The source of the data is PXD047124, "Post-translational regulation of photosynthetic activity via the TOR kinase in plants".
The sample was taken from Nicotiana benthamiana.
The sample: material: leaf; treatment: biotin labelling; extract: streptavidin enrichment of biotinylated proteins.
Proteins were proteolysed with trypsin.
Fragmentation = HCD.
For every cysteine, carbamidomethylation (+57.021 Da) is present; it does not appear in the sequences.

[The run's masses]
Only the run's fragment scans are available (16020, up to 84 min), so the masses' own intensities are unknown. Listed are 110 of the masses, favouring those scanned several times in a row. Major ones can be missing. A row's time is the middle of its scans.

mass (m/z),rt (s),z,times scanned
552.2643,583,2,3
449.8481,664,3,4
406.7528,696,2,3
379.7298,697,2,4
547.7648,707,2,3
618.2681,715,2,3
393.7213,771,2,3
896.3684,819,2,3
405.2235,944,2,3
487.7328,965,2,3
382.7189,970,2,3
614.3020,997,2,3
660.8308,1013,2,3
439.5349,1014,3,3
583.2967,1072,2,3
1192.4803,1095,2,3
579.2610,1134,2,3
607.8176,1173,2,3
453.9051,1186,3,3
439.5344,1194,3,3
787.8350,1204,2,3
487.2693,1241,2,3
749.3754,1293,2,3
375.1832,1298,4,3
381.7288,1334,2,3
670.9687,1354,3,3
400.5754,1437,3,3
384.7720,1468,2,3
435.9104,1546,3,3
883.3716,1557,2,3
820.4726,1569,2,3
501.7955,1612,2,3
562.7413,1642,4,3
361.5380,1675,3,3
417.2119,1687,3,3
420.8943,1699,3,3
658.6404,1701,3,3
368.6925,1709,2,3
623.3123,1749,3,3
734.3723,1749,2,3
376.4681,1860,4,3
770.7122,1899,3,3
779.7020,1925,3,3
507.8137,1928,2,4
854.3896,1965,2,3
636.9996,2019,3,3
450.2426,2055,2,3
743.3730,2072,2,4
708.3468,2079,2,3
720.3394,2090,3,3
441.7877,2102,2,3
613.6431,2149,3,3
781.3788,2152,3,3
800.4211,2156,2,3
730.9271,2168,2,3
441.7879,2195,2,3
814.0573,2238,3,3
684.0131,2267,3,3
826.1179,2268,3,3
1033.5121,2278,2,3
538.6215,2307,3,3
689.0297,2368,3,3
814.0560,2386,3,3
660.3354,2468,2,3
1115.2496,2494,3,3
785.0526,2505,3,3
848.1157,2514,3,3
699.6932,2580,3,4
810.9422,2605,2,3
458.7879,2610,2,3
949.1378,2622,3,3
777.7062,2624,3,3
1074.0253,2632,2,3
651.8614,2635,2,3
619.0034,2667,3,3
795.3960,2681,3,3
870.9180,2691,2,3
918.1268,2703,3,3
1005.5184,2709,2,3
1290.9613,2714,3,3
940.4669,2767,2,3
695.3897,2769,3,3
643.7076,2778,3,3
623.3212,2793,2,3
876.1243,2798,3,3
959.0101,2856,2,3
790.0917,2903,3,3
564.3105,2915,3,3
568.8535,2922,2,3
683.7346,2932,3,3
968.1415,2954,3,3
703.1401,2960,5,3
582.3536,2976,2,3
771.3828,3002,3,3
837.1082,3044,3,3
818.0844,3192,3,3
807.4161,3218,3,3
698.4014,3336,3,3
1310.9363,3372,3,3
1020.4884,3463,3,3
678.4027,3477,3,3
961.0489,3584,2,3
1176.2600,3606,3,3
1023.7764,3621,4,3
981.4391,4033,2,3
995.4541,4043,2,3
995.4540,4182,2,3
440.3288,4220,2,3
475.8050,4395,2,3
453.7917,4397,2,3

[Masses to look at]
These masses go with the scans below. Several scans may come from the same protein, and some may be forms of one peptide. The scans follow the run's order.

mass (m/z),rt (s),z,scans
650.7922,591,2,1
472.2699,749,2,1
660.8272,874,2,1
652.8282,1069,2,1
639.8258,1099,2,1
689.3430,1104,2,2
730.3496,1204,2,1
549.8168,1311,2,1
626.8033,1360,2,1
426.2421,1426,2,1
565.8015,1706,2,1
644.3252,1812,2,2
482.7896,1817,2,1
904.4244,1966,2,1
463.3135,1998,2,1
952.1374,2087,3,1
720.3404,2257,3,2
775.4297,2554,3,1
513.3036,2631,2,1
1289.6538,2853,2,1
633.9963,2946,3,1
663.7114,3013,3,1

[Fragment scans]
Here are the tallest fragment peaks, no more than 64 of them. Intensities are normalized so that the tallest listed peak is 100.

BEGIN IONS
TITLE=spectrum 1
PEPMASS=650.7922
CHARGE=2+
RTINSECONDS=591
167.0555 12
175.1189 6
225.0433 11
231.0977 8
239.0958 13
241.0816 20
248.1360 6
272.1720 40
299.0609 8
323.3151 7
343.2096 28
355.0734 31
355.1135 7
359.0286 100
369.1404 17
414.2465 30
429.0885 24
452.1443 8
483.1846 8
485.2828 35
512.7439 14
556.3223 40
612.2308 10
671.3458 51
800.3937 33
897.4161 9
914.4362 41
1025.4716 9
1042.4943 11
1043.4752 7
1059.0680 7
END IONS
Sequence: EEQNEDAAAAPR [99%]
Labelled peaks:
y1: 175.1189
a2: 231.0977
b2-H2O: 241.0816
y2: 272.1720
y3: 343.2096
b3-H2O: 369.1404
y4: 414.2465
b4-H2O: 483.1846
y5: 485.2828
y10-H2O 2+: 512.7439
y6: 556.3223
b5-H2O: 612.2308
y7: 671.3458
y8: 800.3937
y9-NH3: 897.4161
y9: 914.4362
y10-NH3: 1025.4716
y10: 1042.4943

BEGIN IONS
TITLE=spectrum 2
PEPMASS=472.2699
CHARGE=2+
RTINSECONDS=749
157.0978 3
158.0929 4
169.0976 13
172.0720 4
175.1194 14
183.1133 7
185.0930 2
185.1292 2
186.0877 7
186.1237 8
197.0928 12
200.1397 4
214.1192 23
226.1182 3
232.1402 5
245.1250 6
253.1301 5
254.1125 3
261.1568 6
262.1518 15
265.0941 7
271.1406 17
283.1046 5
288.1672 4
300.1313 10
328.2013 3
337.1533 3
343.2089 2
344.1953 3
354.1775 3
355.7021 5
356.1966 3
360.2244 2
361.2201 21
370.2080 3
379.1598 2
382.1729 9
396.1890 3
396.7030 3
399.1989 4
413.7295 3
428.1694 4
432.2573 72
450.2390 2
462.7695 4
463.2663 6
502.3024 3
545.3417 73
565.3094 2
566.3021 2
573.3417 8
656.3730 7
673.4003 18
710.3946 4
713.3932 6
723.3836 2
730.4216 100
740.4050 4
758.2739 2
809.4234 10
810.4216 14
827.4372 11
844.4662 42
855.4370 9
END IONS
Sequence: VNGQLAVSR [99%]
Labelled peaks:
y1-NH3: 158.0929
internal NG: 172.0720
y1: 175.1194
internal LA: 185.1292
internal GQ: 186.0877
a2: 186.1237
b2-NH3: 197.0928
b2: 214.1192
y2-NH3: 245.1250
b3-H2O: 253.1301
b3-NH3: 254.1125
y2: 262.1518
b3: 271.1406
internal NGQ: 300.1313
y6-H2O 2+: 328.2013
y3-H2O: 343.2089
y3-NH3: 344.1953
y3: 361.2201
internal GQLA: 370.2080
b4-NH3: 382.1729
b4: 399.1989
y8-H2O 2+: 413.7295
y4: 432.2573
p-H2O 2+: 463.2663
y5: 545.3417
b6-H2O: 565.3094
y6-NH3: 656.3730
y6: 673.4003
y7-NH3: 713.3932
y7: 730.4216
y8-NH3: 827.4372
y8: 844.4662

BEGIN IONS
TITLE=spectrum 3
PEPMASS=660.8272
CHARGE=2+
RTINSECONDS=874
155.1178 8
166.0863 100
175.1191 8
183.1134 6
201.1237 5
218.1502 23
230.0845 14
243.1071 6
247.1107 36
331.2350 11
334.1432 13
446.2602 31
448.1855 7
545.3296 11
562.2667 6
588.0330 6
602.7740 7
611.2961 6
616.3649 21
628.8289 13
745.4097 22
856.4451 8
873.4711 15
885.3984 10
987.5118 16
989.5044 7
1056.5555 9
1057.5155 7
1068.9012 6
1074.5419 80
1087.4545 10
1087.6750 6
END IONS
Sequence: VM[Oxidation]SNQEAVDIAK [99%]
Labelled peaks:
b2-CH4SO: 183.1134
y2-NH3: 201.1237
y2: 218.1502
internal NQ: 243.1071
b2: 247.1107
y3: 331.2350
b3: 334.1432
y4: 446.2602
b4: 448.1855
y5: 545.3296
y11-NH3 2+: 602.7740
y11 2+: 611.2961
y6: 616.3649
p-CH4SO 2+: 628.8289
y7: 745.4097
y8-NH3: 856.4451
y8: 873.4711
y9: 987.5118
y10-NH3: 1057.5155
y10: 1074.5419

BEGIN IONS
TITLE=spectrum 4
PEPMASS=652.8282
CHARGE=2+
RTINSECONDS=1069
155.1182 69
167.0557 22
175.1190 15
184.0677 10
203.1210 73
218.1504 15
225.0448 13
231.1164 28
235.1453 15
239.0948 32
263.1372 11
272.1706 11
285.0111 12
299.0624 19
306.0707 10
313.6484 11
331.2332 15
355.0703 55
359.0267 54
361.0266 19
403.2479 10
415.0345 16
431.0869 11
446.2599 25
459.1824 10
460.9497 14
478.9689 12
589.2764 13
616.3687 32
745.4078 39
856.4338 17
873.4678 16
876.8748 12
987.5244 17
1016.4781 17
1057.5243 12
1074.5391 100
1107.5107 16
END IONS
Compared with scan 3, this peptide measures about 16.00 Da lighter. Recurring here: scan 3's y2, y3, y4, y6, y7, y8, y9 and y10. Shifted by that mass: scan 3's b2 to 231.1164.
Sequence: VMSNQEAVDIAK [99%]
Labelled peaks:
a2: 203.1210
y2: 218.1504
b2: 231.1164
y3: 331.2332
y4: 446.2599
internal SNQE: 459.1824
y6: 616.3687
y7: 745.4078
y8-NH3: 856.4338
y8: 873.4678
y9: 987.5244
y10-NH3: 1057.5243
y10: 1074.5391

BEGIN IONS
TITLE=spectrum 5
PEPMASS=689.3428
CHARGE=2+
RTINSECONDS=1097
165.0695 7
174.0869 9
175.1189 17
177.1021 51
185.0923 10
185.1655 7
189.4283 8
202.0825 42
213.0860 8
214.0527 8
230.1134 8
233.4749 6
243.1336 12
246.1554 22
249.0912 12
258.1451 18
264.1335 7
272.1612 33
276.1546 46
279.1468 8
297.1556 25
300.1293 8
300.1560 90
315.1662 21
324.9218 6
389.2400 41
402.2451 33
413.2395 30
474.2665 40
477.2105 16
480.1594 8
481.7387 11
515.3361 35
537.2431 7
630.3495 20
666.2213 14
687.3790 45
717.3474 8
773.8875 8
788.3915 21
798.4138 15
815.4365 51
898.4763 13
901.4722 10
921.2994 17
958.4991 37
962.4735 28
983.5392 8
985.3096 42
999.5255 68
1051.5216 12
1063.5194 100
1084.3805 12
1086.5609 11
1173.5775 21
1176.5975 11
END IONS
Sequence: NSITM[Oxidation]QGDIGVAR [99%]
Labelled peaks:
a2: 174.0869
y1: 175.1189
b2: 202.0825
y2: 246.1554
b3-H2O: 297.1556
b3: 315.1662
y4: 402.2451
y9 2+: 481.7387
y5: 515.3361
y6: 630.3495
y7: 687.3790
y8-NH3: 798.4138
y8: 815.4365
y9-CH4SO: 898.4763
y9: 962.4735
y10-CH4SO: 999.5255
y10: 1063.5194
y11: 1176.5975

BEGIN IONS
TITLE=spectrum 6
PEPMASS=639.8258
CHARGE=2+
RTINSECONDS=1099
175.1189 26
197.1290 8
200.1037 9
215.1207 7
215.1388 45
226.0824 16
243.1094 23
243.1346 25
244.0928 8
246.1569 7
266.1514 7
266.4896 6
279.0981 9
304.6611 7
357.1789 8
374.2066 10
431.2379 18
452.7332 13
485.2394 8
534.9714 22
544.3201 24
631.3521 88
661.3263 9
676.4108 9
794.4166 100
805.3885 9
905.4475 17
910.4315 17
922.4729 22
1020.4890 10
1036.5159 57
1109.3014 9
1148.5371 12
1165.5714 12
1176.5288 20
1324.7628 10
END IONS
Sequence: LENQYSLNAAR [99%]
Labelled peaks:
y1: 175.1189
a2: 215.1388
internal EN-H2O: 226.0824
internal NQ: 243.1094
b2: 243.1346
internal EN: 244.0928
y2: 246.1569
b3: 357.1789
y4: 431.2379
y8-H2O 2+: 452.7332
b4: 485.2394
y5: 544.3201
y6: 631.3521
y7: 794.4166
y8-NH3: 905.4475
y8: 922.4729
y9: 1036.5159
y10-NH3: 1148.5371
y10: 1165.5714

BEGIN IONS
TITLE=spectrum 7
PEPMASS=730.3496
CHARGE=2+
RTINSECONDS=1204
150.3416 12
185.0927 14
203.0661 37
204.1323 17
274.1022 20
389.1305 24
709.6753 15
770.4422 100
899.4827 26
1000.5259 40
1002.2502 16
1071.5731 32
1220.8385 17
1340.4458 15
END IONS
Sequence: SDADATEPNLIEGK [99%]
Labelled peaks:
b2: 203.0661
y2: 204.1323
b3: 274.1022
b4: 389.1305
y7: 770.4422
y8: 899.4827
y9: 1000.5259
y10: 1071.5731

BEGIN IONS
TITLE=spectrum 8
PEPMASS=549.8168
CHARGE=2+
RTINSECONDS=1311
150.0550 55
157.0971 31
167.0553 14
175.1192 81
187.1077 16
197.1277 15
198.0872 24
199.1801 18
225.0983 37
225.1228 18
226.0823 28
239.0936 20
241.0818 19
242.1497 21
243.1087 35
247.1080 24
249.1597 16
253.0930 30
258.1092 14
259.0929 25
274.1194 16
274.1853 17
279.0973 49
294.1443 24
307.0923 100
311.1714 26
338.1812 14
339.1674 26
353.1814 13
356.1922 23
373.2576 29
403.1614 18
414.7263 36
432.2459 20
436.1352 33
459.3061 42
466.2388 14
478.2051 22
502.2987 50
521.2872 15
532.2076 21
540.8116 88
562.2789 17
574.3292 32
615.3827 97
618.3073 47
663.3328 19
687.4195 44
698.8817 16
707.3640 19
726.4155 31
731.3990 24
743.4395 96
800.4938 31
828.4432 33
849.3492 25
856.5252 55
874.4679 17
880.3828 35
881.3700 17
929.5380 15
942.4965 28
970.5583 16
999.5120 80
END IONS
Sequence: QNIQIEVVR [99%]
Labelled peaks:
y1: 175.1192
b2-H2O: 225.0983
b2-NH3: 226.0823
b2: 243.1087
y2: 274.1853
b3-H2O: 338.1812
b3-NH3: 339.1674
b3: 356.1922
y3: 373.2576
b4-H2O: 466.2388
y4: 502.2987
p-H2O 2+: 540.8116
y5: 615.3827
y6-NH3: 726.4155
y6: 743.4395
y7: 856.5252
y8: 970.5583
Looks chimeric with: VGGGPLGEGLDK (2+, m/z 549.79): b2 157.0971, y4 432.2459, y6 618.3073, y8 828.4432, y11 999.5120

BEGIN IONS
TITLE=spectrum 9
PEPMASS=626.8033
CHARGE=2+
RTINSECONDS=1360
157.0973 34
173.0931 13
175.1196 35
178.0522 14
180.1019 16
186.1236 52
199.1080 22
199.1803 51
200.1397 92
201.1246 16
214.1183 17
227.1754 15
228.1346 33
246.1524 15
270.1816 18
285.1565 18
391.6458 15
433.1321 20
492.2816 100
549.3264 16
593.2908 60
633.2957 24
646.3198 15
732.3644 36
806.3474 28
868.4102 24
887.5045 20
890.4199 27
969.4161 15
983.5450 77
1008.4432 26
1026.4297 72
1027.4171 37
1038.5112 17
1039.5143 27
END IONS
Sequence: LIGYCAVDGER [99%]
Labelled peaks:
y1: 175.1196
a2: 199.1803
b2: 227.1754
y6: 646.3198
y7: 806.3474
y8: 969.4161
y9: 1026.4297

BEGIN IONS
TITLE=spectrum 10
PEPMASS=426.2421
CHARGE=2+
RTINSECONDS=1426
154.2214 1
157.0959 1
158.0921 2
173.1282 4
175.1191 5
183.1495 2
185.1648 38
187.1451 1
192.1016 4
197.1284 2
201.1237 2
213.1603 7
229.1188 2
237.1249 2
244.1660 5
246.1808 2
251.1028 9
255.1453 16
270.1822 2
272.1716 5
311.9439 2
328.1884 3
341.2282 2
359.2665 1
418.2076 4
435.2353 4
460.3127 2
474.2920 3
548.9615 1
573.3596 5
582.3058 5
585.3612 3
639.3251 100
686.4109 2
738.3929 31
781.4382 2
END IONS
Sequence: IVGFYPR [99%]
Labelled peaks:
internal VG: 157.0959
y1-NH3: 158.0921
y1: 175.1191
a2: 185.1648
b2: 213.1603
y2-NH3: 255.1453
b3: 270.1822
y2: 272.1716
y3-NH3: 418.2076
y3: 435.2353
y4: 582.3058
y5: 639.3251
y6: 738.3929

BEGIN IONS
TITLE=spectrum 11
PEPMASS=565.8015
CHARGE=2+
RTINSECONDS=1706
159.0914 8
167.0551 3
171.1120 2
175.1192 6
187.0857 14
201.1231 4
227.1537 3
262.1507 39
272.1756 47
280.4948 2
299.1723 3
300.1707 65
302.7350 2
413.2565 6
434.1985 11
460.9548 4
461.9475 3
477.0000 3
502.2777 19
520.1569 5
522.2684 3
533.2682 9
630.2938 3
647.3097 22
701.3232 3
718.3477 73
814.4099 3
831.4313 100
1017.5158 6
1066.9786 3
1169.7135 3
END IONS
Sequence: LWIANVGDSR [99%]
Labelled peaks:
imm W: 159.0914
y1: 175.1192
y2: 262.1507
a2: 272.1756
internal IAN: 299.1723
b2: 300.1707
b3: 413.2565
y4: 434.1985
y5: 533.2682
y6: 647.3097
y7-NH3: 701.3232
y7: 718.3477
y8-NH3: 814.4099
y8: 831.4313
y9: 1017.5158

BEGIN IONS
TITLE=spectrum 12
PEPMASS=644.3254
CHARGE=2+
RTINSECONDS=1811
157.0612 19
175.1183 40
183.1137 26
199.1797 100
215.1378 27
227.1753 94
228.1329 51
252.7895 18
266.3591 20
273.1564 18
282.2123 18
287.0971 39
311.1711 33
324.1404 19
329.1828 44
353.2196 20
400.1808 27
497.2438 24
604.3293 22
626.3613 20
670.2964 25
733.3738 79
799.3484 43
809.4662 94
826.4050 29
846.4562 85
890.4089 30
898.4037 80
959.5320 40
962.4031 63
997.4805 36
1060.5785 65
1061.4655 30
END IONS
Sequence: LLVYEFM[Oxidation]SNR [80%]
Labelled peaks:
y1: 175.1183
a2: 199.1797
b2: 227.1753
y6 2+: 400.1808
y5: 670.2964
y6: 799.3484
y7-CH4SO: 898.4037
y7: 962.4031
y8: 1061.4655

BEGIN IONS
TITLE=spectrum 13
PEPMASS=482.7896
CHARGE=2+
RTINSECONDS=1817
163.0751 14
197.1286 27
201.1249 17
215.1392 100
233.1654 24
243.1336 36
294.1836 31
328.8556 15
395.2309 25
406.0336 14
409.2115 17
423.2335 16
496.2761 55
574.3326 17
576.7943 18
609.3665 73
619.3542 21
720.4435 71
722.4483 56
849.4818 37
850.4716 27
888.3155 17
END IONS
Sequence: ELILTTFK [99%]
Labelled peaks:
a2: 215.1392
b2: 243.1336
y2: 294.1836
y3: 395.2309
y4: 496.2761
y5: 609.3665
y6: 722.4483

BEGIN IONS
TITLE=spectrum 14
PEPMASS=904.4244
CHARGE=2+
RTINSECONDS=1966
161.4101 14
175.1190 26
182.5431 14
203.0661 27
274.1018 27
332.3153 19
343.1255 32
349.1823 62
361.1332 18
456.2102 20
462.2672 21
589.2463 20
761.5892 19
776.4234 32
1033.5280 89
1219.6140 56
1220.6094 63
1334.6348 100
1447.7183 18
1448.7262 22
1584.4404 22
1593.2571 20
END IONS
Sequence: SDASLDWEQSNLISSR [99%]
Labelled peaks:
y1: 175.1190
b2: 203.0661
b3: 274.1018
b4-H2O: 343.1255
y3: 349.1823
b4: 361.1332
b5-H2O: 456.2102
y4: 462.2672
b6: 589.2463
y7: 776.4234
y9: 1033.5280
y10: 1219.6140
y10 isotope: 1220.6094
y11: 1334.6348
y12: 1447.7183
y12 isotope: 1448.7262

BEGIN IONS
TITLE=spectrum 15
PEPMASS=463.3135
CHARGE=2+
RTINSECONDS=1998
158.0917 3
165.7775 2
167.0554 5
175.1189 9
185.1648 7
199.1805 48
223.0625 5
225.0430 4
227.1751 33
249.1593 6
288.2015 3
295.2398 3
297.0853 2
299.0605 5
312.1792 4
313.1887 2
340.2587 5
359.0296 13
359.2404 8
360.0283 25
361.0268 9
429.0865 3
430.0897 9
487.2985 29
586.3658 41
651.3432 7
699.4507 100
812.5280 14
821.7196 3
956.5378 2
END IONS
Sequence: LLLVQALR [99%]
Labelled peaks:
y1-NH3: 158.0917
y1: 175.1189
a2: 199.1805
b2: 227.1751
y2: 288.2015
internal QAL: 313.1887
b3: 340.2587
y3: 359.2404
y4: 487.2985
y5: 586.3658
y6: 699.4507
y7: 812.5280

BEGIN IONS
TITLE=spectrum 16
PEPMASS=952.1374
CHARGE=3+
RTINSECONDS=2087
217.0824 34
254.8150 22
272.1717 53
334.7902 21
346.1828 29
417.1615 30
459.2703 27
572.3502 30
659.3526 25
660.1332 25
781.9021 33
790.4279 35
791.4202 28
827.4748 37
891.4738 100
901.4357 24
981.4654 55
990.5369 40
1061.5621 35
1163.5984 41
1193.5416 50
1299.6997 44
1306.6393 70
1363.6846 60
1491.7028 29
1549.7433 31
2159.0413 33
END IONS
Sequence: TDEAILSHNPDLGQGGSTAVTAM[Oxidation]LINGR [90%]
Labelled peaks:
b2: 217.0824
y3: 346.1828
b4: 417.1615
y4: 459.2703
y5: 572.3502
y7: 790.4279
y8-CH4SO: 827.4748
y8: 891.4738
b9: 981.4654
y9: 990.5369
y10: 1061.5621
b11: 1193.5416
y14-CH4SO: 1299.6997
b12: 1306.6393
y14: 1363.6846
b14: 1491.7028

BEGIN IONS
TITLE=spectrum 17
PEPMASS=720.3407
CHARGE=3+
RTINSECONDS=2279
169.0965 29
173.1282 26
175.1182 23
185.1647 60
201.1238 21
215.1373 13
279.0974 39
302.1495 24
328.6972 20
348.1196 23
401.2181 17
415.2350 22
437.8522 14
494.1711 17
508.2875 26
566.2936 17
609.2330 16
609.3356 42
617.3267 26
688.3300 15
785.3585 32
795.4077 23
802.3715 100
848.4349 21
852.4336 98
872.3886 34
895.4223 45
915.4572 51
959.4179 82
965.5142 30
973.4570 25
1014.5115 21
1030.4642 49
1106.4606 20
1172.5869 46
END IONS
Sequence: none found

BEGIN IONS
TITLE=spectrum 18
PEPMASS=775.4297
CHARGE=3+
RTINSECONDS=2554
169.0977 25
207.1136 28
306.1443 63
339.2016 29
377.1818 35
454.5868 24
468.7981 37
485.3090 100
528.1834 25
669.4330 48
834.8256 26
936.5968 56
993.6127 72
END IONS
Sequence: SFAAVGVDPAVM[Oxidation]GIGPAVAIPAAVK [90%]
Labelled peaks:
internal PA: 169.0977
a2: 207.1136
b3: 306.1443
internal IGPA: 339.2016
b4: 377.1818
y10 2+: 468.7981
y5: 485.3090
y7: 669.4330
y10: 936.5968
y11: 993.6127

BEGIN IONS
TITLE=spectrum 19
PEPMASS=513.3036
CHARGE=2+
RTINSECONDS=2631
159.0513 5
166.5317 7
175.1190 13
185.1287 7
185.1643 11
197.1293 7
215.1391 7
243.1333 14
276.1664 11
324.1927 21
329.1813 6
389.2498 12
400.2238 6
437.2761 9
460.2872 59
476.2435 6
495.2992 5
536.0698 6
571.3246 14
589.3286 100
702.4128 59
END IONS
Sequence: [Gln->pyro-Glu]-QLVIEALTR [99%]
Labelled peaks:
y1: 175.1190
internal AL: 185.1287
a2: 197.1293
internal LT: 215.1391
internal IE: 243.1333
y2: 276.1664
b3: 324.1927
y3: 389.2498
b4: 437.2761
y4: 460.2872
y5-H2O: 571.3246
y5: 589.3286
y6: 702.4128

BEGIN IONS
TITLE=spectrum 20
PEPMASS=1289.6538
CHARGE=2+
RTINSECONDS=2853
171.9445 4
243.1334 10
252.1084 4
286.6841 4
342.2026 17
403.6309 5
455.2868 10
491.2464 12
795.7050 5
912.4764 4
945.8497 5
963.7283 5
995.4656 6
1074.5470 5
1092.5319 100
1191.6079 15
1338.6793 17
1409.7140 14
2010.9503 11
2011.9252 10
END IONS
Sequence: IEVLLGSDDGGLAFVPGNFSVSAGEK [90%]
Labelled peaks:
b2: 243.1334
b3: 342.2026
b4: 455.2868
y5: 491.2464
y10: 995.4656
y11: 1092.5319
y12: 1191.6079
y13: 1338.6793
y14: 1409.7140
y21: 2010.9503

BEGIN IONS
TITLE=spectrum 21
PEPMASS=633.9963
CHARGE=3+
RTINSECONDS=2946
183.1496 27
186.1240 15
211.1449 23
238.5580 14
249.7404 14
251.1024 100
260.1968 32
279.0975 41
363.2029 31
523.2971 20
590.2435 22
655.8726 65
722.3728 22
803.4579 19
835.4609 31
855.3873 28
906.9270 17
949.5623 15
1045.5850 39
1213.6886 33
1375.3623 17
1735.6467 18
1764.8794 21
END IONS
Sequence: DYVDPPPAPLLDFAELK [90%]
Labelled peaks:
internal PL-CO: 183.1496
internal PL: 211.1449
a2: 251.1024
y2: 260.1968
b2: 279.0975
internal PPPA: 363.2029
y9 2+: 523.2971
b5: 590.2435
y12 2+: 655.8726
y6: 722.3728
y7: 835.4609
b8: 855.3873
y9: 1045.5850
y11: 1213.6886

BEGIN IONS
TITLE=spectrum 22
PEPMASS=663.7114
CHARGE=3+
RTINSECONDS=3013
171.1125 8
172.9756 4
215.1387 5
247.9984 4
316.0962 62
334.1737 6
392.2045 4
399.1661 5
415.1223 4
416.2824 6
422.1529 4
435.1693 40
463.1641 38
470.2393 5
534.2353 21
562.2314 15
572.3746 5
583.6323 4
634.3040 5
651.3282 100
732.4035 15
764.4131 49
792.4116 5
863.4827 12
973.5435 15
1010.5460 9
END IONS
Sequence: AVGYIIAQSLGAICGVGLVK [90%]
Labelled peaks:
b2: 171.1125
y4: 416.2824
y6: 572.3746
y7: 732.4035
y10: 973.5435

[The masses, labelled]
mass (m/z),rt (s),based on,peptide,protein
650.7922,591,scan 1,EEQNEDAAAAPR,Calnexin homolog 1-like (A0A1U7Y0A6)
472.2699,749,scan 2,VNGQLAVSR,protein-serine/threonine phosphatase (A0A1U7YGT2)
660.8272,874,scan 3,VM[Oxidation]SNQEAVDIAK,protein-serine/threonine phosphatase (A0A1U7YGT2)
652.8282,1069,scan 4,VMSNQEAVDIAK,protein-serine/threonine phosphatase (A0A1U7YGT2)
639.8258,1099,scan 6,LENQYSLNAAR,non-specific serine/threonine protein kinase (A0A1U7VCE7)
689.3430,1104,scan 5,NSITM[Oxidation]QGDIGVAR,Glucosamine inositolphosphorylceramide transferase 1 (A0A1U7X8D1)
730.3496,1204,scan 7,SDADATEPNLIEGK,Calcium-transporting ATPase (A0A1U7UM27)
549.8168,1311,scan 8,QNIQIEVVR,Calcium-transporting ATPase (A0A1U7UM27)
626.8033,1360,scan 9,LIGYCAVDGER,non-specific serine/threonine protein kinase (A0A1U7VCE7)
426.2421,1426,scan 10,IVGFYPR,Glucosamine inositolphosphorylceramide transferase 1 (A0A1U7X8D1)
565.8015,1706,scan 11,LWIANVGDSR,protein-serine/threonine phosphatase (A0A1U7YGT2)
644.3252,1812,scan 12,LLVYEFM[Oxidation]SNR (uncertain),"non-specific serine/threonine protein kinase (A0A1U7VCE7), if the peptide is right"
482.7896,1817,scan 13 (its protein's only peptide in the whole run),ELILTTFK,Probable manganese-transporting ATPase PDR2 (A0A1U7V615) (rests on one peptide)
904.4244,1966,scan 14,SDASLDWEQSNLISSR,Glucosamine inositolphosphorylceramide transferase 1 (A0A1U7X8D1)
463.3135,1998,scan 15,LLLVQALR,Calcium-transporting ATPase (A0A1U7UM27)
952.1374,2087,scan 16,TDEAILSHNPDLGQGGSTAVTAM[Oxidation]LINGR,protein-serine/threonine phosphatase (A0A1U7YGT2)
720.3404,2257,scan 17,unknown,-
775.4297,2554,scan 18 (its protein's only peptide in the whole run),SFAAVGVDPAVM[Oxidation]GIGPAVAIPAAVK,acetyl-CoA C-acyltransferase (A0A1U7YAL7) (rests on one peptide)
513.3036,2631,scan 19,[Gln->pyro-Glu]-QLVIEALTR,protein-serine/threonine phosphatase (A0A1U7YGT2)
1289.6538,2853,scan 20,IEVLLGSDDGGLAFVPGNFSVSAGEK,Plastocyanin (A0A1U7WRS3)
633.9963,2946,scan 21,DYVDPPPAPLLDFAELK,Aquaporin PIP2-7 (A0A1U7X799)
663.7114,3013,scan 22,AVGYIIAQSLGAICGVGLVK,Aquaporin PIP2-7 (A0A1U7X799)

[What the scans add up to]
- Scans 2, 3, 4, 11, 16 and 19: 5 peptides of protein-serine/threonine phosphatase (LOC104248717, A0A1U7YGT2, Nicotiana sylvestris). These scans cover residues 109-136, 138-147, 189-197, 236-247 and 258-266 of its 281 residues.
- Scans 5, 10 and 14: 3 peptides of Glucosamine inositolphosphorylceramide transferase 1 (LOC104235131, A0A1U7X8D1, Nicotiana sylvestris). These scans cover residues 151-163, 427-442 and 613-619 of its 755 residues.
- Scans 6 and 9: 2 peptides of non-specific serine/threonine protein kinase (LOC104212017, A0A1U7VCE7, Nicotiana sylvestris). These scans cover residues 143-153 and 322-332 of its 429 residues. Scan 12 may belong here too.
- Scans 7, 8 and 15: 3 peptides of Calcium-transporting ATPase (LOC104210132, A0A1U7UM27, Nicotiana sylvestris). These scans cover residues 268-276, 742-755 and 784-791 of its 1087 residues.
- Scans 21 and 22: 2 peptides of Aquaporin PIP2-7 (LOC104231461, A0A1U7X799, Nicotiana sylvestris). These scans cover residues 18-34 and 122-141 of its 284 residues.